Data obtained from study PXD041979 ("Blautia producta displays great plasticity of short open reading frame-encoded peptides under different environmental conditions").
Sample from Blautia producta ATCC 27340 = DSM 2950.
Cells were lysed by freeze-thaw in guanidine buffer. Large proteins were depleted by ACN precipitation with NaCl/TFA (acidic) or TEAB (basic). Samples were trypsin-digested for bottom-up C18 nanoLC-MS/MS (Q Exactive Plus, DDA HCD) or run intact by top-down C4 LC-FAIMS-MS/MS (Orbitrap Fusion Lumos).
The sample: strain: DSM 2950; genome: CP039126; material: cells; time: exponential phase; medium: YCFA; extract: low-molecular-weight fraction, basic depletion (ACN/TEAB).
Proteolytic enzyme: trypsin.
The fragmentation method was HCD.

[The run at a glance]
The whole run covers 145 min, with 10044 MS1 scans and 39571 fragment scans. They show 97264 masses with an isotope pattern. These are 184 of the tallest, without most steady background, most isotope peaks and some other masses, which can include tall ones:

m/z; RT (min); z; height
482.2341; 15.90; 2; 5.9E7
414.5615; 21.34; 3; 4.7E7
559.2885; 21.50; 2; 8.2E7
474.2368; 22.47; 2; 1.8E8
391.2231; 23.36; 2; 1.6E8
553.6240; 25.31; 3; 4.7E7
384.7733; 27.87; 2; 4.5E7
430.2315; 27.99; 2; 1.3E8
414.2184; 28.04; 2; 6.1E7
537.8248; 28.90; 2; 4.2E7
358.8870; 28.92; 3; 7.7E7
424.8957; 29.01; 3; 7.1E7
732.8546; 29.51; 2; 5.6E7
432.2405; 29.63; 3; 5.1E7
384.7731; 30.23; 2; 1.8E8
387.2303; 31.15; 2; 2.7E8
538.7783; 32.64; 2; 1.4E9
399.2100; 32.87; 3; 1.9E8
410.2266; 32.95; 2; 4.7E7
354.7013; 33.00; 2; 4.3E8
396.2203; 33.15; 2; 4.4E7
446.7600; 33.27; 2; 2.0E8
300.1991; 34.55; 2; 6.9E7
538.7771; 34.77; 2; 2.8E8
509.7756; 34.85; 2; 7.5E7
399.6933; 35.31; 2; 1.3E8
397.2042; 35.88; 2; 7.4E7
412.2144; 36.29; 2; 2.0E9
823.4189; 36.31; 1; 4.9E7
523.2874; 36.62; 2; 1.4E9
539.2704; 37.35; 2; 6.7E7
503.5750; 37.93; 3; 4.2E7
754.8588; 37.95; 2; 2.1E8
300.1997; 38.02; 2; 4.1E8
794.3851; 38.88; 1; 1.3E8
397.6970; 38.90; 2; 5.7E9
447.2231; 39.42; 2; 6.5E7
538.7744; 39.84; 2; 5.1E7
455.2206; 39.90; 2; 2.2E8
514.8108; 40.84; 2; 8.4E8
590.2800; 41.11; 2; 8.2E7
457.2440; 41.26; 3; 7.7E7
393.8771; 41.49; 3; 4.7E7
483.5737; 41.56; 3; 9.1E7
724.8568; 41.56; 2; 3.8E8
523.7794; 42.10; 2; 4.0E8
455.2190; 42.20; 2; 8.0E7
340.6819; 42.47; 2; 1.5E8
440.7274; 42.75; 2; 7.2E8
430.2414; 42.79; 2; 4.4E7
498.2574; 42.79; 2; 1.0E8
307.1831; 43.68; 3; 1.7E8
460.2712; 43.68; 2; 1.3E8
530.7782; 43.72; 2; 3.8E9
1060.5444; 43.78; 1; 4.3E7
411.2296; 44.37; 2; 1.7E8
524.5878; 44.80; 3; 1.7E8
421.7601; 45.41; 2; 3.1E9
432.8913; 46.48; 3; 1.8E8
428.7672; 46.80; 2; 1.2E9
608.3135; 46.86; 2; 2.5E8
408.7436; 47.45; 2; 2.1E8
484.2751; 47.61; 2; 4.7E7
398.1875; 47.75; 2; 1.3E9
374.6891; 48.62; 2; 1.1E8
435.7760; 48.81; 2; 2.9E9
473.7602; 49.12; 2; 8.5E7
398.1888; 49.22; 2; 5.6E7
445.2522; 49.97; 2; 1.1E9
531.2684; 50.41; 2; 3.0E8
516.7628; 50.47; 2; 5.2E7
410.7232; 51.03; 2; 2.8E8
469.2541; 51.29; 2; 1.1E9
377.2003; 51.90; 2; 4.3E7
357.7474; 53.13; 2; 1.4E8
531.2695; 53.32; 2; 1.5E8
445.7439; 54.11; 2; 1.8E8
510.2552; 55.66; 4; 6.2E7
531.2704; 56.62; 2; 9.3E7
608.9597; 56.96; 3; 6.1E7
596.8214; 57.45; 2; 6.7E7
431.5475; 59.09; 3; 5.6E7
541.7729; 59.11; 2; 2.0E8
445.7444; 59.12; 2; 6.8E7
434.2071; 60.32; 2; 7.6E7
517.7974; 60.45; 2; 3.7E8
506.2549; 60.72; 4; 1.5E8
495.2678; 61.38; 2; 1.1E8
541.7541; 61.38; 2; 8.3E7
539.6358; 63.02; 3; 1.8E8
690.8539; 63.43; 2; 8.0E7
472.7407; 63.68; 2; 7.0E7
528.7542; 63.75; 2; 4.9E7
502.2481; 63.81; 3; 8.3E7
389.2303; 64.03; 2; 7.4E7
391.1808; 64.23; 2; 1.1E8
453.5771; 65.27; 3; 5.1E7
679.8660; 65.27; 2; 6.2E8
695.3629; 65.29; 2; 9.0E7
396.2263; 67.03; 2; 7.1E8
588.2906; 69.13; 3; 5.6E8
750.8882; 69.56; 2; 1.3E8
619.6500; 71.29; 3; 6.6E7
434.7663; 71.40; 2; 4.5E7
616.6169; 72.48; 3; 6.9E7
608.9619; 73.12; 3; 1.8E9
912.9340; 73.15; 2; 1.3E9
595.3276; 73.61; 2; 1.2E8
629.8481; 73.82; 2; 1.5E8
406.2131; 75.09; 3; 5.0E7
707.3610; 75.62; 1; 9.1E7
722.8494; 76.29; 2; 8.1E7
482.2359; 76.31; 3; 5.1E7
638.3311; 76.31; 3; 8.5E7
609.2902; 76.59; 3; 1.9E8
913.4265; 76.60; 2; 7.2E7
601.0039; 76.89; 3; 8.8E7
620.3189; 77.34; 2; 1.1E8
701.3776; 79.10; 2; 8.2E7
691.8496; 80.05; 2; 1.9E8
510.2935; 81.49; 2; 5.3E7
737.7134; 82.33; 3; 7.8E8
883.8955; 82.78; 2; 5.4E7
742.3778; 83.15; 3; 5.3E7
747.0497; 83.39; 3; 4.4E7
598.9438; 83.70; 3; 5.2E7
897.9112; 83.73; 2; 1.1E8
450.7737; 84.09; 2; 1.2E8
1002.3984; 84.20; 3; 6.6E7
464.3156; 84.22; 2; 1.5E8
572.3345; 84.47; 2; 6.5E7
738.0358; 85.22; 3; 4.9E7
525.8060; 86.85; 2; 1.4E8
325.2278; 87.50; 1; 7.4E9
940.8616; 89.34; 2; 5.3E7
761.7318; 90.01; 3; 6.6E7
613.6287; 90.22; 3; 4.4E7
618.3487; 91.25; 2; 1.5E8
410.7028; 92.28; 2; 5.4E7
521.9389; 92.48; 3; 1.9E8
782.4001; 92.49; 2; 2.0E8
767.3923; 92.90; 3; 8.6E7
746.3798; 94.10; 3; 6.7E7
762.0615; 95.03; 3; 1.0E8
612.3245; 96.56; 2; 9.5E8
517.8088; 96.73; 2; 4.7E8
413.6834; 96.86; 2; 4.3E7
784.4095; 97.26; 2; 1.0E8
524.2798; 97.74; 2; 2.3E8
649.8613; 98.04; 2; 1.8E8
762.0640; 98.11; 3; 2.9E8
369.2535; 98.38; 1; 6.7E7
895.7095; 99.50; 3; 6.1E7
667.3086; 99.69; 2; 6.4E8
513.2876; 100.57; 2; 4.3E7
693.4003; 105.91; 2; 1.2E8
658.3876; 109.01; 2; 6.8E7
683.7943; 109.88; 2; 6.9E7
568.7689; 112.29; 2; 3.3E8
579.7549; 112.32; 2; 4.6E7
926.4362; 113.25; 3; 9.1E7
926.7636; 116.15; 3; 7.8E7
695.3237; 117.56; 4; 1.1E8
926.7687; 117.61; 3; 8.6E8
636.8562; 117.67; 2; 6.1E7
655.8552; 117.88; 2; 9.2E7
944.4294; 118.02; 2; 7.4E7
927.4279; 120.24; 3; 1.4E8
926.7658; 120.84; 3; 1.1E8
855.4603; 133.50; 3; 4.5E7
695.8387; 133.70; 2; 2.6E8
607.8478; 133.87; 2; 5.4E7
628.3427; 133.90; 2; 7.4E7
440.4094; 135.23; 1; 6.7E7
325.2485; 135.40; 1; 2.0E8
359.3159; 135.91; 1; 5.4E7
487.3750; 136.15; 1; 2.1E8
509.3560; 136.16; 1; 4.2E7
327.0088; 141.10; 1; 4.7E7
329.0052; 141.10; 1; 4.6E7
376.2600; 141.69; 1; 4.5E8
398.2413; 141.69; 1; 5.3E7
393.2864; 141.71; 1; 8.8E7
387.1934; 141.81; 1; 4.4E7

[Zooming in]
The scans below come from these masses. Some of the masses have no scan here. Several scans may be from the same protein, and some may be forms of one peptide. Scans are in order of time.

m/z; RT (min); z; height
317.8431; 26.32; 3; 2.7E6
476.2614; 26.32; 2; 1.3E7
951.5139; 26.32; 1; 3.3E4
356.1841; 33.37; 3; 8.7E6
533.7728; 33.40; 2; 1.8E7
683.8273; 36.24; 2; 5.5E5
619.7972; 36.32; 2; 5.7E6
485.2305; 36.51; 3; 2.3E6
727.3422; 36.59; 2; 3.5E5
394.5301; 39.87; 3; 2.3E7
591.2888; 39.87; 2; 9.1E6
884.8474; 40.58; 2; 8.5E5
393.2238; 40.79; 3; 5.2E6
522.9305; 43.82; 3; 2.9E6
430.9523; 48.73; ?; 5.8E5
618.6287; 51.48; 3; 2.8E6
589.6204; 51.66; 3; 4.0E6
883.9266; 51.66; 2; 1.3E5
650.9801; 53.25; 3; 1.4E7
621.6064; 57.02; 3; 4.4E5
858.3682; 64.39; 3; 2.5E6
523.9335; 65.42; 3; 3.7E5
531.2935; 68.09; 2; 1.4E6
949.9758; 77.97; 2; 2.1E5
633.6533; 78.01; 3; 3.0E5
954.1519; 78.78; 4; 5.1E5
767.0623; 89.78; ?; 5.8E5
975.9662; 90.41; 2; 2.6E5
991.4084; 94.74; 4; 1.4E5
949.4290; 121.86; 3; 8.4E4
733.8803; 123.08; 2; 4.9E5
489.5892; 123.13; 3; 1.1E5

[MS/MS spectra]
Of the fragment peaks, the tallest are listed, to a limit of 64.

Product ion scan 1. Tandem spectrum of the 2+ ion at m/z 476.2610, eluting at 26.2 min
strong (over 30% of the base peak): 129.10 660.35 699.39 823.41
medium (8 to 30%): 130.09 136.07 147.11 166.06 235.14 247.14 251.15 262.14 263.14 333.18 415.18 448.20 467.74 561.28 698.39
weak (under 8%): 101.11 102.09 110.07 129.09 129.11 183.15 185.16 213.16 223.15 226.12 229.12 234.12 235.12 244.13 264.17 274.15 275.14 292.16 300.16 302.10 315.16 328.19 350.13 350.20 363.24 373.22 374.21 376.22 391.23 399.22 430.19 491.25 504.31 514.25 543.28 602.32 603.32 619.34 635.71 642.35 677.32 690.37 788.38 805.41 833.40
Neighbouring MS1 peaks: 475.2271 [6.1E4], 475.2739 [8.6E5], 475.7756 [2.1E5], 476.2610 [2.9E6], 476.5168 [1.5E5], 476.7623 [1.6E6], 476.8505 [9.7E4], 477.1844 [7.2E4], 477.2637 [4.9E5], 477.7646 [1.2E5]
Assignments: 147.11 (y1 +K), 262.14 (y2 +D), 333.18 (y3 +A), 448.20 (y4 +D), 561.28 (y5 +I), 660.35 (y6 +V), 823.41 (y7 +Y), 292.16 (b2 +KY), 391.23 (b3 +V), 504.31 (b4 +I), 619.34 (b5 +D), 805.41 (b7 +AD), 129.10 (y1-H2O), 130.09 (y1-NH3), 244.13 (y2-H2O), 315.16 (y3-H2O), 430.19 (y4-H2O), 543.28 (y5-H2O), 642.35 (y6-H2O), 274.15 (b2-H2O), 275.14 (b2-NH3), 373.22 (b3-H2O), 374.21 (b3-NH3), 788.38 (b7-NH3), 101.11 (a1), 264.17 (a2), 363.24 (a3), 467.74 (prec-NH3 2+), 185.16 (VI-CO internal), 213.16 (VI internal), 229.12 (ID internal), 235.14 (YV-CO internal), 263.14 (YV internal), 300.16 (IDA internal), 302.10 (DAD internal), 328.19 (VID internal), 376.22 (YVI internal), 399.22 (VIDA internal), 415.18 (IDAD internal), 491.25 (YVID internal), 136.07 (Imm-Y)
Top hit: KYVIDADK
ID confidence: confident, 99%

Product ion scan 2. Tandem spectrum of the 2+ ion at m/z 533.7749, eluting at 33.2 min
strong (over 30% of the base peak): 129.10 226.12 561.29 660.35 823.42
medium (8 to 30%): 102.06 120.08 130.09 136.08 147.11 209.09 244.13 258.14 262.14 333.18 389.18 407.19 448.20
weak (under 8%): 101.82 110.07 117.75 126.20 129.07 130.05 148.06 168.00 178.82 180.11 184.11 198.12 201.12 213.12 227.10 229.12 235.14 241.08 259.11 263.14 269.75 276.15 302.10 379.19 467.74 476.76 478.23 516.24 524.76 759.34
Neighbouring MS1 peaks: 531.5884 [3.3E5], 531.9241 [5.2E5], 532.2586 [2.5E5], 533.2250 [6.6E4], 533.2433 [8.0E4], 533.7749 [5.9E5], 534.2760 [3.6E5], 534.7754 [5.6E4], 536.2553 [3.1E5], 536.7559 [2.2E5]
Against scan 1, the neutral mass is about 115.03 Da heavier. Recurring here: scan 1's y1, y2, y3, y4, y5, y6 and y7. Shifted by that mass: scan 1's b2 to 407.19 (b3 here).
Assignments: 147.11 (y1 +K), 262.14 (y2 +D), 333.18 (y3 +A), 448.20 (y4 +D), 561.29 (y5 +I), 660.35 (y6 +V), 823.42 (y7 +Y), 244.13 (b2 +DK), 407.19 (b3 +Y), 129.10 (y1-H2O), 130.09 (y1-NH3), 467.74 (y8-NH3 2+), 226.12 (b2-H2O), 227.10 (b2-NH3), 389.18 (b3-H2O), 379.19 (a3), 524.76 (prec-H2O 2+), 201.12 (ID-CO internal), 229.12 (ID internal), 235.14 (YV-CO internal), 263.14 (YV internal), 302.10 (DAD internal), 136.08 (Imm-Y)
Top hit: DKYVIDADK
ID confidence: confident, 99%

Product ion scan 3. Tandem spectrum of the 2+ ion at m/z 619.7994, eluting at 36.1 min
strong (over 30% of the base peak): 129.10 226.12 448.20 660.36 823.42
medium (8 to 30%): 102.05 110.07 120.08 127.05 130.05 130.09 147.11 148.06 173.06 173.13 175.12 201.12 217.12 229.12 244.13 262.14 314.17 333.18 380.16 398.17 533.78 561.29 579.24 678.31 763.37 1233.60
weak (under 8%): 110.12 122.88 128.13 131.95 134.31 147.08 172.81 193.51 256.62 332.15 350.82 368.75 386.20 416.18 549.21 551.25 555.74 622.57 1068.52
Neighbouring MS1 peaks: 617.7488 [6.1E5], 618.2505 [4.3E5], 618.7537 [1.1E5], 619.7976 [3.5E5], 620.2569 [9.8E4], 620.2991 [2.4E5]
Relative to scan 2, this peptide measures about 172.05 Da heavier. The peaks in common include that scan's y1, y2, y3, y4, y5, y6 and y7. Moved by the same mass: scan 2's b2 to 416.18 (b4 here), b3 to 579.24 (b5 here).
Assignments: 147.11 (y1 +K), 262.14 (y2 +D), 333.18 (y3 +A), 448.20 (y4 +D), 561.29 (y5 +I), 660.36 (y6 +V), 823.42 (y7 +Y), 533.78 (y9 2+ +DK), 173.06 (b2 +GD), 416.18 (b4 +DK), 579.24 (b5 +Y), 678.31 (b6 +V), 129.10 (y1-H2O), 130.09 (y1-NH3), 244.13 (y2-H2O), 398.17 (b4-H2O), 551.25 (a5), 201.12 (ID-CO internal), 229.12 (ID internal)
Top hit: GDDKYVIDADK
ID confidence: confident, 99%

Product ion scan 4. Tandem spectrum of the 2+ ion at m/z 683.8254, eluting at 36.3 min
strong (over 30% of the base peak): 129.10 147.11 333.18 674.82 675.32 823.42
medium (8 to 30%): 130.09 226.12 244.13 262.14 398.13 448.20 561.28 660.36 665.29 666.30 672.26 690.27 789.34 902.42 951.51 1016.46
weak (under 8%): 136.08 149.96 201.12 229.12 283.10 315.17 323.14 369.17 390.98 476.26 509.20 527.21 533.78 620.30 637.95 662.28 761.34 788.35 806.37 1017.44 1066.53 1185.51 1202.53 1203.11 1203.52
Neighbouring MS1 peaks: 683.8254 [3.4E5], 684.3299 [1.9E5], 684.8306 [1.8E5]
Against scan 3, the neutral mass is about 128.05 Da heavier. Shared peaks include that scan's y1, y2, y3, y4, y5, y6, y7 and y9 2+. Shifted by that mass: scan 3's b6 to 806.37 (b7 here).
Assignments: 147.11 (y1 +K), 262.14 (y2 +D), 333.18 (y3 +A), 448.20 (y4 +D), 561.28 (y5 +I), 660.36 (y6 +V), 823.42 (y7 +Y), 951.51 (y8 +K), 476.26 (y8 2+), 1066.53 (y9 +D), 533.78 (y9 2+), 806.37 (b7), 129.10 (y1-H2O), 130.09 (y1-NH3), 244.13 (y2-H2O), 315.17 (y3-H2O), 283.10 (b3-H2O), 398.13 (b4-H2O), 527.21 (b5-NH3), 690.27 (b6-NH3), 788.35 (b7-H2O), 789.34 (b7-NH3), 902.42 (b8-NH3), 1016.46 (b9-H2O), 1017.44 (b9-NH3), 1202.53 (b11-H2O), 1203.52 (b11-NH3), 674.82 (prec-H2O 2+), 675.32 (prec-NH3 2+), 201.12 (ID-CO internal), 229.12 (ID internal), 136.08 (Imm-Y)
Top hit: QGDDKYVIDADK
ID confidence: confident, 99%

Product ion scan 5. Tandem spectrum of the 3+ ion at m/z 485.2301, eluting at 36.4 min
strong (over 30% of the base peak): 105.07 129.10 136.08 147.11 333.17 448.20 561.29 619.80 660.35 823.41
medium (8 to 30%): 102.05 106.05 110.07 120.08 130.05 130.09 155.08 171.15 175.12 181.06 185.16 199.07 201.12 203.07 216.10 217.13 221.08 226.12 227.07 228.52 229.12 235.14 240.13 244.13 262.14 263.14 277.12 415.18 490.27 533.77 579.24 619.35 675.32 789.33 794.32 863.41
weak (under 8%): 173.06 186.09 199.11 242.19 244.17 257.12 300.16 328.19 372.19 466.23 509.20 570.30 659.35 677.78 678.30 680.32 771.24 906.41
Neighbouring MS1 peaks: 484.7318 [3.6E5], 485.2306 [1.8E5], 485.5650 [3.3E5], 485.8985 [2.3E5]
Against scan 4, the neutral mass is about 87.03 Da heavier. The peaks in common include that scan's y1, y2, y3, y4, y5, y6, y7 and y9 2+.
Assignments: 147.11 (y1 +K), 262.14 (y2 +D), 333.17 (y3 +A), 448.20 (y4 +D), 561.29 (y5 +I), 660.35 (y6 +V), 823.41 (y7 +Y), 533.77 (y9 2+ +DK), 619.80 (y11 2+ +GD), 216.10 (b2 +SQ), 794.32 (b7), 129.10 (y1-H2O), 130.09 (y1-NH3), 244.13 (y2-H2O), 675.32 (y12-NH3 2+), 199.07 (b2-NH3), 300.16 (IDA internal), 328.19 (VID internal), 415.18 (IDAD internal), 136.08 (Imm-Y)
Top hit: SQGDDKYVIDADK
ID confidence: confident, 99%

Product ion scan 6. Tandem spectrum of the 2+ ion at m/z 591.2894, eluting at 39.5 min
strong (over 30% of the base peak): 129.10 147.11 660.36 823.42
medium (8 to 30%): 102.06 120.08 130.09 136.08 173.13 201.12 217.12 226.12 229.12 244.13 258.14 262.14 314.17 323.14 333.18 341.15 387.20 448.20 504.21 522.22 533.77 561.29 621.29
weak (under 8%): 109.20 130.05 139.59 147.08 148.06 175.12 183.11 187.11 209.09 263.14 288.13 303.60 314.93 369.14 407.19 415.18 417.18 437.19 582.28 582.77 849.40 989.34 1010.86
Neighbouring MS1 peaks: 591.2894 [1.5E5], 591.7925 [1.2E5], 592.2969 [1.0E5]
Compared with scan 3, the neutral mass is about 57.02 Da lighter. The peaks in common include that scan's y1, y2, y3, y4, y5, y6, y7 and y9 2+. Shifted by that mass: that scan's b5 to 522.22 (b4 here), b6 to 621.29 (b5 here).
Assignments: 147.11 (y1 +K), 262.14 (y2 +D), 333.18 (y3 +A), 448.20 (y4 +D), 561.29 (y5 +I), 660.36 (y6 +V), 823.42 (y7 +Y), 533.77 (y9 2+ +DK), 522.22 (b4), 621.29 (b5 +V), 849.40 (b7 +ID), 129.10 (y1-H2O), 130.09 (y1-NH3), 244.13 (y2-H2O), 341.15 (b3-H2O), 504.21 (b4-H2O), 582.77 (prec-NH3 2+), 201.12 (ID-CO internal), 229.12 (ID internal), 263.14 (YV internal), 407.19 (DKY internal), 415.18 (IDAD internal), 136.08 (Imm-Y)
Top hit: DDKYVIDADK
ID confidence: confident, 99%

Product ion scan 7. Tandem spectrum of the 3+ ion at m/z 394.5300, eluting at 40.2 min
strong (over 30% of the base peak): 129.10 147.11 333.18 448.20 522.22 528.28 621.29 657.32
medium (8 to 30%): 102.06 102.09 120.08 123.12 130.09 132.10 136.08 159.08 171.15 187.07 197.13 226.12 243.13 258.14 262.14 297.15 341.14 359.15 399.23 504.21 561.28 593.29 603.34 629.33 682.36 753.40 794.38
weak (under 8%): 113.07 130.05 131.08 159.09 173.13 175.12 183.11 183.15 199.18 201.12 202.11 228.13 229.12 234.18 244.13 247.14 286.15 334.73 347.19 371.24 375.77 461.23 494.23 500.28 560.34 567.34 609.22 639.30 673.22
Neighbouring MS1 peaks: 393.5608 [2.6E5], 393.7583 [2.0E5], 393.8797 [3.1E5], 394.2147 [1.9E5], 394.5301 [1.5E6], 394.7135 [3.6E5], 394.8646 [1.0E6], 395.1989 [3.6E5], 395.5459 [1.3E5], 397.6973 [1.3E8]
The same neutral mass as scan 6, in a different charge state. The peaks in common include that scan's b4, b5, y1, y2, y3, y4 and y5.
Assignments: 147.11 (y1 +K), 262.14 (y2 +D), 333.18 (y3 +A), 448.20 (y4 +D), 561.28 (y5 +I), 359.15 (b3 +DDK), 522.22 (b4 +Y), 621.29 (b5 +V), 129.10 (y1-H2O), 130.09 (y1-NH3), 244.13 (y2-H2O), 341.14 (b3-H2O), 504.21 (b4-H2O), 494.23 (a4), 593.29 (a5), 136.08 (Imm-Y)
Top hit: DDKYVIDADK
ID confidence: confident, 99%

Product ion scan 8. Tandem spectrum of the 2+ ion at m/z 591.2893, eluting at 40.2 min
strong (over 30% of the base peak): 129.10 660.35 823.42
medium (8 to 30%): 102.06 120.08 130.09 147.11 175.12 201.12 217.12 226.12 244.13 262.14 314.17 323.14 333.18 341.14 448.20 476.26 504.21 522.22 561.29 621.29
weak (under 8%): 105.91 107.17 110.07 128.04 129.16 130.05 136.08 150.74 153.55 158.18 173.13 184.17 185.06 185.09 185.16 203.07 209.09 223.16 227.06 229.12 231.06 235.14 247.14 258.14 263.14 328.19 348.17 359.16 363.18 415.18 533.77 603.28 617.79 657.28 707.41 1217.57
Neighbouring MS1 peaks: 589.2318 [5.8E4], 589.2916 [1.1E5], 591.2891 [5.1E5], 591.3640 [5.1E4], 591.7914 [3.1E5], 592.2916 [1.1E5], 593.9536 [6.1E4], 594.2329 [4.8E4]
Same precursor as scan 6. The peaks in common include scan 6's y1, y2, y3, y4, y5, y6, y7 and y9 2+.
Assignments: 147.11 (y1 +K), 262.14 (y2 +D), 333.18 (y3 +A), 448.20 (y4 +D), 561.29 (y5 +I), 660.35 (y6 +V), 823.42 (y7 +Y), 476.26 (y8 2+ +K), 533.77 (y9 2+ +D), 231.06 (b2 +DD), 359.16 (b3 +K), 522.22 (b4 +Y), 621.29 (b5 +V), 129.10 (y1-H2O), 130.09 (y1-NH3), 244.13 (y2-H2O), 341.14 (b3-H2O), 504.21 (b4-H2O), 603.28 (b5-H2O), 203.07 (a2), 201.12 (ID-CO internal), 229.12 (ID internal), 235.14 (YV-CO internal), 263.14 (YV internal), 328.19 (VID internal), 415.18 (IDAD internal), 136.08 (Imm-Y)
Top hit: DDKYVIDADK
ID confidence: confident, 99%

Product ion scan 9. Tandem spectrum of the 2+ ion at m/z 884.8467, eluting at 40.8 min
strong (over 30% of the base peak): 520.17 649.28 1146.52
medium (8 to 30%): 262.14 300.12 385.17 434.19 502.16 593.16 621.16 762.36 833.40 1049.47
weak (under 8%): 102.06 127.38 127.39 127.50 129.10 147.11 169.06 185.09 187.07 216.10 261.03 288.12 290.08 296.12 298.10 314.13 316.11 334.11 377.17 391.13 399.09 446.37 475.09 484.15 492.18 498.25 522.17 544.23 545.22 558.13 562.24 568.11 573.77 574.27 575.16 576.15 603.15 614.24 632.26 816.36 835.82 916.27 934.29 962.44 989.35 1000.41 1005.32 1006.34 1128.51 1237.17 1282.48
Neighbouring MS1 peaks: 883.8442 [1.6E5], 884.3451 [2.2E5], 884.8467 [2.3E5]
Assignments: 147.11 (y1 +K), 262.14 (y2 +D), 377.17 (y3 +D), 434.19 (y4 +G), 562.24 (y5 +Q), 649.28 (y6 +S), 762.36 (y7 +I), 833.40 (y8 +A), 962.44 (y9 +E), 1049.47 (y10 +S), 1146.52 (y11 +P), 573.77 (y11 2+), 334.11 (b3 +TCE), 391.13 (b4 +G), 520.17 (b5 +E), 129.10 (y1-H2O), 544.23 (y5-H2O), 545.22 (y5-NH3), 1128.51 (y11-H2O), 502.16 (b5-H2O), 492.18 (a5), 169.06 (EG-H2O internal), 185.09 (PS internal), 187.07 (EG internal), 216.10 (SQ internal), 288.12 (SEA internal), 290.08 (CEG internal), 296.12 (PSE-H2O internal), 298.10 (EGE-H2O internal), 314.13 (PSE internal), 316.11 (EGE internal), 385.17 (PSEA internal), 498.25 (PSEAI internal), 102.06 (Imm-E), 574.27 (y11 2+ M+1)
Top hit: TCEGECPSEAISQGDDK
ID confidence: probable, 90%

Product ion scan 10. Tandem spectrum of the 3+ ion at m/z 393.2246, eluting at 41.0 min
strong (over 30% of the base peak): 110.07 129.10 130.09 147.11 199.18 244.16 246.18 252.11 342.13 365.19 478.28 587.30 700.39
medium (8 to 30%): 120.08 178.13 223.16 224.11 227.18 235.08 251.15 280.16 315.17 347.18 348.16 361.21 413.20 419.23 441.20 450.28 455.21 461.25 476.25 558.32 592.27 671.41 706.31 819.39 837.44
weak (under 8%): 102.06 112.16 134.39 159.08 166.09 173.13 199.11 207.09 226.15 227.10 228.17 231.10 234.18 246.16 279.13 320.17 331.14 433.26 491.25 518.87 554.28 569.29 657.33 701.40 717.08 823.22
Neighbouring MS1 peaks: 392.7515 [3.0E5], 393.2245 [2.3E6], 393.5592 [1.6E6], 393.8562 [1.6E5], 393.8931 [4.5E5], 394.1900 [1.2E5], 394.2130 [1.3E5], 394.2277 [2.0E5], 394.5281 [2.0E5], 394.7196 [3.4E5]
Assignments: 147.11 (y1 +K), 246.18 (y2 +V), 361.21 (y3 +D), 587.30 (y5 +PE), 700.39 (y6 +L), 837.44 (y7 +H), 419.23 (y7 2+), 476.25 (y8 2+ +N), 227.18 (b2 +II), 478.28 (b4 +NH), 129.10 (y1-H2O), 130.09 (y1-NH3), 228.17 (y2-H2O), 569.29 (y5-H2O), 461.25 (b4-NH3), 199.18 (a2), 450.28 (a4), 199.11 (PE-CO internal), 223.16 (HL-CO internal), 224.11 (NH-CO internal), 227.10 (PE internal), 251.15 (HL internal), 252.11 (NH internal), 342.13 (PED internal), 365.19 (INH internal), 441.20 (PEDV internal), 455.21 (LPED internal), 102.06 (Imm-E), 110.07 (Imm-H)
Top hit: IINHLPEDVK
ID confidence: confident, 99%

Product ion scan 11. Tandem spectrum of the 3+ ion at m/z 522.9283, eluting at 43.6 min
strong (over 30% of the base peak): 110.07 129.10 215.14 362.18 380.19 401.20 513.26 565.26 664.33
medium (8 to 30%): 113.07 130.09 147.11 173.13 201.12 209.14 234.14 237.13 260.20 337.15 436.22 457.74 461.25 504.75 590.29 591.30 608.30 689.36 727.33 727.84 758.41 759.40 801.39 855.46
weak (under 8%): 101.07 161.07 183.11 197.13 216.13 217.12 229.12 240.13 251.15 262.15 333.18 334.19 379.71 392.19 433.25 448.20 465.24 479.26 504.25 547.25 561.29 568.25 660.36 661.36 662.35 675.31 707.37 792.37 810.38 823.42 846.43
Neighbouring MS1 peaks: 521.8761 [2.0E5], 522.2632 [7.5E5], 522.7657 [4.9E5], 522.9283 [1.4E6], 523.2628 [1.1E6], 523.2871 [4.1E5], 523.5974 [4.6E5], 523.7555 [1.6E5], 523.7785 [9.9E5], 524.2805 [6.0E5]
Relative to scan 5, this peptide measures about 113.09 Da heavier. Recurring here: scan 5's y1, y3, y4, y5, y6 and y7.
Assignments: 147.11 (y1 +K), 333.18 (y3 +AD), 448.20 (y4 +D), 561.29 (y5 +I), 660.36 (y6 +V), 823.42 (y7 +Y), 201.12 (b2 +IS), 129.10 (y1-H2O), 130.09 (y1-NH3), 675.31 (y12-NH3 2+), 183.11 (b2-H2O), 173.13 (a2), 101.07 (Imm-Q)
Top hit: ISQGDDKYVIDADK
ID confidence: probable, 90%

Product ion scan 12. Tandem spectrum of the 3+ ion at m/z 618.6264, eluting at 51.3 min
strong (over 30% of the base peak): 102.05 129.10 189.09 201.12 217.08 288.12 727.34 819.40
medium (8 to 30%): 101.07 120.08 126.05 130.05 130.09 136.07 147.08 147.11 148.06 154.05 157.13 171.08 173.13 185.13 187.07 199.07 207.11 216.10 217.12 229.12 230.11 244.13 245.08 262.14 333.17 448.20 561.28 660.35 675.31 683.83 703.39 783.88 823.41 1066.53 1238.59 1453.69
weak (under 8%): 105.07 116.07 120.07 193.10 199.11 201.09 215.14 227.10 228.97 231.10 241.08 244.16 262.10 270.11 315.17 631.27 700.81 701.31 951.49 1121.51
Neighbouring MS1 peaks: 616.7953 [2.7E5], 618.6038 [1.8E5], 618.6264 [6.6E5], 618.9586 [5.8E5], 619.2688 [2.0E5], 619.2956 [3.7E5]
Relative to scan 11, this peptide measures about 287.09 Da heavier. Shared peaks include scan 11's y1, y3, y4, y5, y6 and y7.
Assignments: 147.11 (y1 +K), 262.14 (y2 +D), 333.17 (y3 +A), 448.20 (y4 +D), 561.28 (y5 +I), 660.35 (y6 +V), 823.41 (y7 +Y), 1066.53 (y9 +DK), 1238.59 (y11 +GD), 683.83 (y12 2+ +Q), 1453.69 (y13 +S), 727.34 (y13 2+), 783.88 (y14 2+ +I), 819.40 (y15 2+ +A), 217.08 (b2 +SE), 288.12 (b3 +A), 129.10 (y1-H2O), 130.09 (y1-NH3), 244.13 (y2-H2O), 675.31 (y12-NH3 2+), 199.07 (b2-H2O), 270.11 (b3-H2O), 189.09 (a2), 157.13 (AI-CO internal), 173.13 (IS-CO internal), 185.13 (AI internal), 187.07 (DA internal), 201.09 (EA internal), 201.12 (IS internal), 216.10 (SQ internal), 229.12 (ID internal), 101.07 (Imm-Q), 102.05 (Imm-E), 136.07 (Imm-Y)
Top hit: SEAISQGDDKYVIDADK
ID confidence: confident, 99%

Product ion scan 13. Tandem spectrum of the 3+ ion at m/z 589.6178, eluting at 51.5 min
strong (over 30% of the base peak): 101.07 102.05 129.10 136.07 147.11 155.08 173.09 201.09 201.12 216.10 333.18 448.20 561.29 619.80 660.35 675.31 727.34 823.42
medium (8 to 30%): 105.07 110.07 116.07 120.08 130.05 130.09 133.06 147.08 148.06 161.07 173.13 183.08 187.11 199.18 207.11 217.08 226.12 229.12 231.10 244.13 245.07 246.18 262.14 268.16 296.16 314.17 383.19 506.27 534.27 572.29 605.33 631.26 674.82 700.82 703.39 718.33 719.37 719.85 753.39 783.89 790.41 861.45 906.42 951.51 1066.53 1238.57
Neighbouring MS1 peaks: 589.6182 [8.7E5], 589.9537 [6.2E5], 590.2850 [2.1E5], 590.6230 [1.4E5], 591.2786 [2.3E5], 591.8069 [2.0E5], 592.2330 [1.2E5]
Against scan 12, the neutral mass is about 87.03 Da lighter. The peaks in common include scan 12's y4, y5, y6, y7, y9, y11, y13 2+ and y14 2+. Moved by the same mass: scan 12's b3 to 201.09 (b2 here).
Assignments: 147.11 (y1 +K), 262.14 (y2 +D), 333.18 (y3 +A), 448.20 (y4 +D), 561.29 (y5 +I), 660.35 (y6 +V), 823.42 (y7 +Y), 951.51 (y8 +K), 1066.53 (y9 +D), 1238.57 (y11 +GD), 619.80 (y11 2+), 727.34 (y13 2+ +SQ), 783.89 (y14 2+ +I), 201.09 (b2 +EA), 314.17 (b3 +I), 129.10 (y1-H2O), 130.09 (y1-NH3), 244.13 (y2-H2O), 674.82 (y12-H2O 2+), 675.31 (y12-NH3 2+), 718.33 (y13-H2O 2+), 183.08 (b2-H2O), 296.16 (b3-H2O), 383.19 (b4-H2O), 102.05 (a1), 173.09 (a2), 173.13 (IS-CO internal), 201.12 (IS internal), 216.10 (SQ internal), 229.12 (ID internal), 101.07 (Imm-Q), 136.07 (Imm-Y)
Top hit: EAISQGDDKYVIDADK
ID confidence: confident, 99%

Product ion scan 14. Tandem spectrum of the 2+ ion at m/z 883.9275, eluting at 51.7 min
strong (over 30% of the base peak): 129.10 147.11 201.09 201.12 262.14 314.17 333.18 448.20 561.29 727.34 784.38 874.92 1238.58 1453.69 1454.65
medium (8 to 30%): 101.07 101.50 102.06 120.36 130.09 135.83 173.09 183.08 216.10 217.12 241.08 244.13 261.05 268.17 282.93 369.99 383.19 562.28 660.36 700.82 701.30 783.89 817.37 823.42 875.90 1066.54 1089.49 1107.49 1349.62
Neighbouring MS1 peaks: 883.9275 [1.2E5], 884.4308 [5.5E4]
Same neutral mass as scan 13, at another charge and at about the same time. The peaks in common include that scan's y4, y5, y6, y7, y9, y11, y13 2+ and y14 2+.
Assignments: 147.11 (y1 +K), 262.14 (y2 +D), 333.18 (y3 +A), 448.20 (y4 +D), 561.29 (y5 +I), 660.36 (y6 +V), 823.42 (y7 +Y), 1066.54 (y9 +DK), 1238.58 (y11 +GD), 1453.69 (y13 +SQ), 727.34 (y13 2+), 783.89 (y14 2+ +I), 201.09 (b2 +EA), 314.17 (b3 +I), 701.30 (b7), 1107.49 (b10 +DKY), 129.10 (y1-H2O), 130.09 (y1-NH3), 244.13 (y2-H2O), 1349.62 (y12-NH3), 183.08 (b2-H2O), 383.19 (b4-H2O), 1089.49 (b10-H2O), 102.06 (a1), 173.09 (a2), 874.92 (prec-H2O 2+), 201.12 (IS internal), 216.10 (SQ internal), 101.07 (Imm-Q), 784.38 (y14 2+ M+1)
Top hit: EAISQGDDKYVIDADK
ID confidence: confident, 99%

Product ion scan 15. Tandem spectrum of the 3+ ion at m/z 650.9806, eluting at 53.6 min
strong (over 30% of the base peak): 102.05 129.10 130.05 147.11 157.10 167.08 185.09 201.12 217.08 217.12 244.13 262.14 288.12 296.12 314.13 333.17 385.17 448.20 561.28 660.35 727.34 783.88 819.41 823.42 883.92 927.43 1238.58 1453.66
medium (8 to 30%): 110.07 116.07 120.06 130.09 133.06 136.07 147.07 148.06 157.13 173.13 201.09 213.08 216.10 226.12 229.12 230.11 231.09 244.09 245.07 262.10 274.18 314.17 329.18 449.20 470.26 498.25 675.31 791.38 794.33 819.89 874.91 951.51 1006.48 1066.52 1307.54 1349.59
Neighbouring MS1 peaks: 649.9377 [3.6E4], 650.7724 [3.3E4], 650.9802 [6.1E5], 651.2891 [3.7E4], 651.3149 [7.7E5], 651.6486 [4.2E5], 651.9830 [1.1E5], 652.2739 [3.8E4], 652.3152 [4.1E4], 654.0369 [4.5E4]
Relative to scan 12, the neutral mass is about 97.06 Da heavier. Recurring here: that scan's y4, y5, y6, y7, y11, y13, y13 2+ and y14 2+.
Assignments: 147.11 (y1 +K), 262.14 (y2 +D), 333.17 (y3 +A), 448.20 (y4 +D), 561.28 (y5 +I), 660.35 (y6 +V), 823.42 (y7 +Y), 951.51 (y8 +K), 1238.58 (y11 +GDD), 1453.66 (y13 +SQ), 727.34 (y13 2+), 783.88 (y14 2+ +I), 883.92 (y16 2+ +EA), 927.43 (y17 2+ +S), 185.09 (b2 +PS), 314.13 (b3 +E), 385.17 (b4 +A), 498.25 (b5 +I), 129.10 (y1-H2O), 130.09 (y1-NH3), 244.13 (y2-H2O), 675.31 (y12-NH3 2+), 874.91 (y16-H2O 2+), 167.08 (b2-H2O), 296.12 (b3-H2O), 157.10 (a2), 470.26 (a5), 173.13 (IS-CO internal), 201.09 (EA internal), 201.12 (IS internal), 216.10 (SQ internal), 217.08 (SE internal), 229.12 (ID internal), 288.12 (SEA internal), 314.17 (EAI internal), 329.18 (ISQ internal), 102.05 (Imm-E), 136.07 (Imm-Y)
Top hit: PSEAISQGDDKYVIDADK
ID confidence: confident, 99%

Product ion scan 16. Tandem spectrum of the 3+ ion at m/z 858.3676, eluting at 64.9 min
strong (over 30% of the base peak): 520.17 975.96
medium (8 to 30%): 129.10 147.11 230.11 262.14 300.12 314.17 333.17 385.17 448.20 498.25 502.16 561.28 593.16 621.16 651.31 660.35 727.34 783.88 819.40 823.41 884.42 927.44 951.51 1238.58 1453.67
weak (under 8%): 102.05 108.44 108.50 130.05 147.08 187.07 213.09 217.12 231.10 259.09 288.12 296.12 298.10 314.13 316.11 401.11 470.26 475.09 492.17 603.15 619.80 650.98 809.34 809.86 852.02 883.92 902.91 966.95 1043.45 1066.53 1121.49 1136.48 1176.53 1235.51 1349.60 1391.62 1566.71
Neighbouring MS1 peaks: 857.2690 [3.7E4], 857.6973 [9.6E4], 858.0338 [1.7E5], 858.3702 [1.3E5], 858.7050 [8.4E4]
Compared with scan 15, the neutral mass is about 622.16 Da heavier. Shared peaks include that scan's y7, y8, y11, y13, y13 2+, y14 2+, y16 2+ and y17 2+.
Assignments: 147.11 (y1 +K), 262.14 (y2 +D), 333.17 (y3 +A), 448.20 (y4 +D), 561.28 (y5 +I), 660.35 (y6 +V), 823.41 (y7 +Y), 951.51 (y8 +K), 1066.53 (y9 +D), 1238.58 (y11 +GD), 619.80 (y11 2+), 1453.67 (y13 +SQ), 727.34 (y13 2+), 783.88 (y14 2+ +I), 819.40 (y15 2+ +A), 883.92 (y16 2+ +E), 927.44 (y17 2+ +S), 975.96 (y18 2+ +P), 520.17 (b5), 129.10 (y1-H2O), 1349.60 (y12-NH3), 966.95 (y18-H2O 2+), 502.16 (b5-H2O), 492.17 (a5), 187.07 (EG internal), 288.12 (SEA internal), 296.12 (PSE-H2O internal), 298.10 (EGE-H2O internal), 314.13 (PSE internal), 314.17 (EAI internal), 316.11 (EGE internal), 385.17 (PSEA internal), 498.25 (PSEAI internal), 102.05 (Imm-E), 884.42 (y16 2+ M+1)
Top hit: TCEGECPSEAISQGDDKYVIDADK
ID confidence: probable, 85%
Runners-up: something unlisted (unlikely, 15%)

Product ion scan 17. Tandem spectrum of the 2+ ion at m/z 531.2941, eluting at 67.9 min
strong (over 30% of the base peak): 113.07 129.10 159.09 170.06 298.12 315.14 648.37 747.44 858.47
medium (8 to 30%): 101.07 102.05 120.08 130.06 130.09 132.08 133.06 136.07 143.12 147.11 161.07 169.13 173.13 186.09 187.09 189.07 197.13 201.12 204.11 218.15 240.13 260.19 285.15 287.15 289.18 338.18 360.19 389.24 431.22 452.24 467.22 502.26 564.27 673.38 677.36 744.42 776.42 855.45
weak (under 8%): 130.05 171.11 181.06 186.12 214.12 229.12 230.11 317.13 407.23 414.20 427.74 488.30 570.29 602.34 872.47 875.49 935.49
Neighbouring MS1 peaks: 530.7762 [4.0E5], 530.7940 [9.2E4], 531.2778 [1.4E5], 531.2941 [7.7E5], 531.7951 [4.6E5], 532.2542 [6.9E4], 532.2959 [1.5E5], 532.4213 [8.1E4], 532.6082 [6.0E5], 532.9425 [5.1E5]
Assignments: 147.11 (y1 +K), 218.15 (y2 +A), 289.18 (y3 +A), 452.24 (y4 +Y), 648.37 (y6 +PV), 747.44 (y7 +V), 875.49 (y8 +Q), 315.14 (b2 +WQ), 129.10 (y1-H2O), 130.09 (y1-NH3), 201.12 (y2-NH3), 858.47 (y8-NH3), 298.12 (b2-NH3), 287.15 (a2), 169.13 (VP-CO internal), 197.13 (VP internal), 360.19 (PVY internal), 431.22 (PVYA internal), 502.26 (PVYAA internal), 101.07 (Imm-Q), 136.07 (Imm-Y), 159.09 (Imm-W)
Top hit: WQVPVYAAK
ID confidence: confident, 99%
Likely interfering peptide: GMQAANVEKL (2+), giving 189.07 (b2), 260.19 (y2), 317.13 (b3), 389.24 (y3), 488.30 (y4), 602.34 (y5), 673.38 (y6), 744.42 (y7), 872.47 (y8)

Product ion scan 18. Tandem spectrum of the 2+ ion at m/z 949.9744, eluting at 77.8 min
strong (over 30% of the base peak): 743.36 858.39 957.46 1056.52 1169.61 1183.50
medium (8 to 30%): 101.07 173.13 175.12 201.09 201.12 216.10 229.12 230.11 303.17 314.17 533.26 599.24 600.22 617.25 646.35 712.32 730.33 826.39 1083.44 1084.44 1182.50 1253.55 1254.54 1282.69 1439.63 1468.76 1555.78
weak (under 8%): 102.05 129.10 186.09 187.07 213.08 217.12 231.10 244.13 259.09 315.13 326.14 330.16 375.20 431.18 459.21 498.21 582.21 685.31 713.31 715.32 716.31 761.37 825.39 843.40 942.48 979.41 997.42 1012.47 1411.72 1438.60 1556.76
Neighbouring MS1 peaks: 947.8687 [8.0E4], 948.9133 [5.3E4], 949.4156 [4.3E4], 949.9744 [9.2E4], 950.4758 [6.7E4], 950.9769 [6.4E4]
Assignments: 175.12 (y1 +R), 375.20 (y3 +AE), 743.36 (y7), 858.39 (y8 +D), 957.46 (y9 +V), 1056.52 (y10 +V), 1169.61 (y11 +L), 1282.69 (y12 +I), 1411.72 (y13 +E), 1468.76 (y14 +G), 1555.78 (y15 +S), 216.10 (b2 +NT), 431.18 (b4 +QS), 617.25 (b6 +GE), 730.33 (b7 +I), 942.48 (b9 +LV), 326.14 (b3-H2O), 599.24 (b6-H2O), 600.22 (b6-NH3), 712.32 (b7-H2O), 713.31 (b7-NH3), 826.39 (b8-NH3), 187.07 (GE internal), 201.09 (AE internal), 213.08 (DP internal), 230.11 (TQ internal), 314.17 (VVD internal), 101.07 (Imm-Q), 102.05 (Imm-E)
Top hit: NTQSGEILVVDPAAEAER
ID confidence: confident, 99%

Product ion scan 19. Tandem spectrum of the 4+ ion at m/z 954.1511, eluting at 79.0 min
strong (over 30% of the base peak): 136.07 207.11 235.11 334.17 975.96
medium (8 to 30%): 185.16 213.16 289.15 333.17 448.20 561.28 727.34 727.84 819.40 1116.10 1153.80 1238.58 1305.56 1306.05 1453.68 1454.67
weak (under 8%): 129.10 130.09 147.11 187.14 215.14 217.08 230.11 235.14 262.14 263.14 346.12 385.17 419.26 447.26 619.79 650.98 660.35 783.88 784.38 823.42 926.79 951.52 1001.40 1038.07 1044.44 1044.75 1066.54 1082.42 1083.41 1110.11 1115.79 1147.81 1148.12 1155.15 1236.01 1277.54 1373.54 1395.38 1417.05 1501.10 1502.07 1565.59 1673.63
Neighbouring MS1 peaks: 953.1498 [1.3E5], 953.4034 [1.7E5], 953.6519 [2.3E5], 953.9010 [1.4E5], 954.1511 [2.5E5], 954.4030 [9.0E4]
Compared with scan 16, this peptide measures about 1240.49 Da heavier. Shared peaks include that scan's y9, y11, y11 2+, y13, y13 2+, y14 2+, y15 2+ and y18 2+.
Assignments: 147.11 (y1 +K), 262.14 (y2 +D), 333.17 (y3 +A), 448.20 (y4 +D), 561.28 (y5 +I), 660.35 (y6 +V), 823.42 (y7 +Y), 951.52 (y8 +K), 1066.54 (y9 +D), 1238.58 (y11 +GD), 619.79 (y11 2+), 1453.68 (y13 +SQ), 727.34 (y13 2+), 783.88 (y14 2+ +I), 819.40 (y15 2+ +A), 975.96 (y18 2+ +PSE), 650.98 (y18 3+), 235.11 (b2 +AY), 334.17 (b3 +V), 447.26 (b4 +I), 129.10 (y1-H2O), 130.09 (y1-NH3), 207.11 (a2), 419.26 (a4), 185.16 (VI-CO internal), 187.14 (IT-CO internal), 213.16 (VI internal), 215.14 (IT internal), 217.08 (TD internal), 235.14 (YV-CO internal), 263.14 (YV internal), 346.12 (TDE internal), 385.17 (PSEA internal), 136.07 (Imm-Y), 727.84 (y13 2+ M+1), 784.38 (y14 2+ M+1), 1454.67 (y13 M+1)
Top hit: AYVITDECVSCGTCEGECPSEAISQGDDKYVIDADK
ID confidence: probable, 90%

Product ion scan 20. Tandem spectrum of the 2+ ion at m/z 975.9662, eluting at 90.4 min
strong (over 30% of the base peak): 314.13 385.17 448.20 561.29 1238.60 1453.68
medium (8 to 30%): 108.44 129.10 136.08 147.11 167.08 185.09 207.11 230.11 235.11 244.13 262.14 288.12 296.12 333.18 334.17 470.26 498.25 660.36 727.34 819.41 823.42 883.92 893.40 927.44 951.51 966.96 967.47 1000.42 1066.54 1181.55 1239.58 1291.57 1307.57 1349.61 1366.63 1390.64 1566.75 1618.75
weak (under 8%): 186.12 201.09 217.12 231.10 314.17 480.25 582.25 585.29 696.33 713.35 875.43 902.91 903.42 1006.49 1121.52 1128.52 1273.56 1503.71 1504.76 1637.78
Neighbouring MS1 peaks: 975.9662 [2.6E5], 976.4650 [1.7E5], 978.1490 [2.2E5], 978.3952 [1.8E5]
Same neutral mass as scan 15, in a different charge state, but 37 min later. The peaks in common include that scan's y6, y7, y8, y11, y13, y13 2+, y16 2+ and y17 2+.
Assignments: 147.11 (y1 +K), 262.14 (y2 +D), 333.18 (y3 +A), 448.20 (y4 +D), 561.29 (y5 +I), 660.36 (y6 +V), 823.42 (y7 +Y), 951.51 (y8 +K), 1066.54 (y9 +D), 1181.55 (y10 +D), 1238.60 (y11 +G), 1366.63 (y12 +Q), 1453.68 (y13 +S), 727.34 (y13 2+), 1566.75 (y14 +I), 1637.78 (y15 +A), 819.41 (y15 2+), 883.92 (y16 2+ +E), 927.44 (y17 2+ +S), 185.09 (b2 +PS), 314.13 (b3 +E), 385.17 (b4 +A), 498.25 (b5 +I), 585.29 (b6 +S), 713.35 (b7 +Q), 1000.42 (b10 +GDD), 1128.52 (b11 +K), 1291.57 (b12 +Y), 1390.64 (b13 +V), 1503.71 (b14 +I), 1618.75 (b15 +D), 902.91 (b17 2+ +AD), 129.10 (y1-H2O), 244.13 (y2-H2O), 1349.61 (y12-NH3), 167.08 (b2-H2O), 296.12 (b3-H2O), 480.25 (b5-H2O), 696.33 (b7-NH3), 1273.56 (b12-H2O), 470.26 (a5), 966.96 (prec-H2O 2+), 967.47 (prec-NH3 2+), 201.09 (EA internal), 288.12 (SEA internal), 314.17 (EAI internal), 136.08 (Imm-Y), 903.42 (b17 2+ M+1)
Top hit: PSEAISQGDDKYVIDADK
ID confidence: confident, 99%

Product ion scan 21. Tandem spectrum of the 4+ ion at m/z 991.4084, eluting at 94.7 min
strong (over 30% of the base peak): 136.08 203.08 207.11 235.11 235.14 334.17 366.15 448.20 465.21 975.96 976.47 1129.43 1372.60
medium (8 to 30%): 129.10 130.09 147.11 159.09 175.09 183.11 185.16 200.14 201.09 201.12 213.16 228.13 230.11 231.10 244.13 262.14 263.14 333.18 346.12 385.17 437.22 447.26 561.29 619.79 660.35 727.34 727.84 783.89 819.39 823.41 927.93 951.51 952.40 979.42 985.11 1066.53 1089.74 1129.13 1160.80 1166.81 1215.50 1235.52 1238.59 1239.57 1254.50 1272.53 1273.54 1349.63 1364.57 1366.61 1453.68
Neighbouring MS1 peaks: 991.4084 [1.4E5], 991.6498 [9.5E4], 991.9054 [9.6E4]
Assignments: 147.11 (y1 +K), 262.14 (y2 +D), 333.18 (y3 +A), 448.20 (y4 +D), 561.29 (y5 +I), 660.35 (y6 +V), 823.41 (y7 +Y), 951.51 (y8 +K), 1066.53 (y9 +D), 1238.59 (y11 +GD), 619.79 (y11 2+), 1453.68 (y13 +SQ), 727.34 (y13 2+), 783.89 (y14 2+ +I), 819.39 (y15 2+ +A), 203.08 (b2 +MA), 366.15 (b3 +Y), 465.21 (b4 +V), 129.10 (y1-H2O), 130.09 (y1-NH3), 244.13 (y2-H2O), 1349.63 (y12-NH3), 1235.52 (y23-H2O 2+), 175.09 (a2), 437.22 (a4), 334.17 (AYV internal), 346.12 (TDE internal), 447.26 (AYVI internal), 136.08 (Imm-Y), 727.84 (y13 2+ M+1)
Top hit: MAYVITDECVSCGTCEGECP[+15.9949]SEAISQGDDKYVIDADK at M+2
ID confidence: likely, 80%
Runners-up: M[+15.9949]AYVITDECVSCGTCEGECPSEAISQGDDKYVIDADK at M+2 (unlikely, 10%)
The peaks do not settle the modification site.

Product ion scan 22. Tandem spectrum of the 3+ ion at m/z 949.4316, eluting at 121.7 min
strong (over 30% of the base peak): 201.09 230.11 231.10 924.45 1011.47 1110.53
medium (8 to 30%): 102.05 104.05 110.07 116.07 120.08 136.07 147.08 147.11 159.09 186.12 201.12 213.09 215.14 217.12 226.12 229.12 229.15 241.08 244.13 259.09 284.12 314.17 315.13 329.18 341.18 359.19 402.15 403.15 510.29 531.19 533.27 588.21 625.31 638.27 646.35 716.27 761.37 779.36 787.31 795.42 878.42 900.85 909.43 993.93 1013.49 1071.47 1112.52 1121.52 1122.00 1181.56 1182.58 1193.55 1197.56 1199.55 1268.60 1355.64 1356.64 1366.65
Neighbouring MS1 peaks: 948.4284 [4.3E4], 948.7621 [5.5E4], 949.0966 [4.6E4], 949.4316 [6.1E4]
Assignments: 147.11 (y1 +K), 510.29 (y4 +YTV), 625.31 (y5 +D), 795.42 (y7 +GL), 924.45 (y8 +E), 1110.53 (y9 +W), 1197.56 (y10 +S), 1268.60 (y11 +A), 1355.64 (y12 +S), 201.09 (b2 +AE), 229.15 (y2-NH3), 359.19 (LSAS internal), 102.05 (Imm-E), 104.05 (Imm-M), 136.07 (Imm-Y), 159.09 (Imm-W), 1356.64 (y12 M+1)
Top hit: AEEDMLTDPQMNLSASWEGLDYTVK at M+3
ID confidence: likely, 80%
Runners-up: AEEDMLTDPQMN(deam)LSASWEGLDYTVK at M+2 (unlikely, 5%)
The 1 Da shift has two readings: isotope or deamidation.

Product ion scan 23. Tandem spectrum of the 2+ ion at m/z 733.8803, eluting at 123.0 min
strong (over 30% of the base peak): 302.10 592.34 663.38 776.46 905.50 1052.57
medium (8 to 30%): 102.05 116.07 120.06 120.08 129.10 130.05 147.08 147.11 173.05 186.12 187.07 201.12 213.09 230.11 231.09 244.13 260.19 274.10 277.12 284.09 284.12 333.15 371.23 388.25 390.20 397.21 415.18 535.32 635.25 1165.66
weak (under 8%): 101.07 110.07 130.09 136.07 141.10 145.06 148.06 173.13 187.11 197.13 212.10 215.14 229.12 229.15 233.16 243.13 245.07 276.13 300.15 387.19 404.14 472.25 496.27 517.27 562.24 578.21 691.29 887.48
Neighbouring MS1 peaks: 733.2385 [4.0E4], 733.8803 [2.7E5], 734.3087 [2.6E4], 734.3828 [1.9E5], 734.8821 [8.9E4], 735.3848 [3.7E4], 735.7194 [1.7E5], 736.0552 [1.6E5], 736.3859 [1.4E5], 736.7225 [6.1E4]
Assignments: 147.11 (y1 +K), 260.19 (y2 +I), 388.25 (y3 +Q), 535.32 (y4 +F), 592.34 (y5 +G), 663.38 (y6 +A), 776.46 (y7 +L), 905.50 (y8 +E), 1052.57 (y9 +F), 1165.66 (y10 +I), 173.05 (b2 +DG), 302.10 (b3 +E), 415.18 (b4 +I), 562.24 (b5 +F), 691.29 (b6 +E), 129.10 (y1-H2O), 130.09 (y1-NH3), 371.23 (y3-NH3), 887.48 (y8-H2O), 284.09 (b3-H2O), 145.06 (a2), 274.10 (a3), 387.19 (a4), 187.07 (GE internal), 215.14 (EI-CO internal), 243.13 (EI internal), 276.13 (FQ internal), 277.12 (FE internal), 300.15 (GEI internal), 333.15 (GFQ internal), 390.20 (EIF internal), 101.07 (Imm-Q), 102.05 (Imm-E), 120.08 (Imm-F)
Top hit: DGEIFELAGFQIK
ID confidence: confident, 99%

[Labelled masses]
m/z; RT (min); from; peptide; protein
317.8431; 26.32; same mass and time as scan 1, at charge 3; KYVIDADK; Ferredoxin (A0ABX6JHA4)
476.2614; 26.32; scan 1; KYVIDADK; Ferredoxin (A0ABX6JHA4)
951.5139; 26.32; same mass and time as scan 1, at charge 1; KYVIDADK; Ferredoxin (A0ABX6JHA4)
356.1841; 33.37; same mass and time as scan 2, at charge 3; DKYVIDADK; Ferredoxin (A0ABX6JHA4)
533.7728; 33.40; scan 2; DKYVIDADK; Ferredoxin (A0ABX6JHA4)
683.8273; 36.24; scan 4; QGDDKYVIDADK; Ferredoxin (A0ABX6JHA4)
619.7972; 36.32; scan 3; GDDKYVIDADK; Ferredoxin (A0ABX6JHA4)
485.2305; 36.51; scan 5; SQGDDKYVIDADK; Ferredoxin (A0ABX6JHA4)
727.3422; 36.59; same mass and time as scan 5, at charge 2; SQGDDKYVIDADK; Ferredoxin (A0ABX6JHA4)
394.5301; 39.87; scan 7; DDKYVIDADK; Ferredoxin (A0ABX6JHA4)
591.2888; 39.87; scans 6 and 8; DDKYVIDADK; Ferredoxin (A0ABX6JHA4)
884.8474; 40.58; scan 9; TCEGECPSEAISQGDDK; Ferredoxin (A0ABX6JHA4)
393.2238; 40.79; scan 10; IINHLPEDVK; MBL fold metallo-hydrolase (A0ABX6J4W5)
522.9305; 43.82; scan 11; ISQGDDKYVIDADK; Ferredoxin (A0ABX6JHA4)
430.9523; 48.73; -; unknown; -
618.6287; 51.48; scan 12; SEAISQGDDKYVIDADK; Ferredoxin (A0ABX6JHA4)
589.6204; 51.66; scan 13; EAISQGDDKYVIDADK; Ferredoxin (A0ABX6JHA4)
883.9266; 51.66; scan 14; EAISQGDDKYVIDADK; Ferredoxin (A0ABX6JHA4)
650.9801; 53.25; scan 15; PSEAISQGDDKYVIDADK; Ferredoxin (A0ABX6JHA4)
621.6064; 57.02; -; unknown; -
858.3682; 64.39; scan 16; TCEGECPSEAISQGDDKYVIDADK; Ferredoxin (A0ABX6JHA4)
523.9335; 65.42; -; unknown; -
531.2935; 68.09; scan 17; WQVPVYAAK; MBL fold metallo-hydrolase (A0ABX6J4W5)
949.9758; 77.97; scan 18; NTQSGEILVVDPAAEAER; MBL fold metallo-hydrolase (A0ABX6J4W5)
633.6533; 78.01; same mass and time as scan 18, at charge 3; NTQSGEILVVDPAAEAER; MBL fold metallo-hydrolase (A0ABX6J4W5)
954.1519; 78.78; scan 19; AYVITDECVSCGTCEGECPSEAISQGDDKYVIDADK; Ferredoxin (A0ABX6JHA4)
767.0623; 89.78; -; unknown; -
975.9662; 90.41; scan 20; PSEAISQGDDKYVIDADK; Ferredoxin (A0ABX6JHA4)
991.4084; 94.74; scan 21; MAYVITDECVSCGTCEGECP[+15.9949]SEAISQGDDKYVIDADK at M+2 (site uncertain); Ferredoxin (A0ABX6JHA4)
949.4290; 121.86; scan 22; AEEDMLTDPQMNLSASWEGLDYTVK at M+3 (uncertain); MBL fold metallo-hydrolase (A0ABX6J4W5)
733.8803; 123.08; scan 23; DGEIFELAGFQIK; MBL fold metallo-hydrolase (A0ABX6J4W5)
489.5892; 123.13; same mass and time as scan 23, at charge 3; DGEIFELAGFQIK; MBL fold metallo-hydrolase (A0ABX6J4W5)

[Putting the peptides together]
- Scans 1, 2, 3, 4, 5, 6, 7, 8, 9, 11, 12, 13, 14, 15, 16, 19, 20 and 21: 14 peptides of Ferredoxin (GXM18_22610, A0ABX6JHA4). These scans cover residues 1-37 of its 56 residues.
- Scans 10, 17, 18, 22 and 23: 5 peptides of MBL fold metallo-hydrolase (GXM18_06385, A0ABX6J4W5). These scans cover residues 23-40, 75-108, 115-127 and 180-189 of its 210 residues.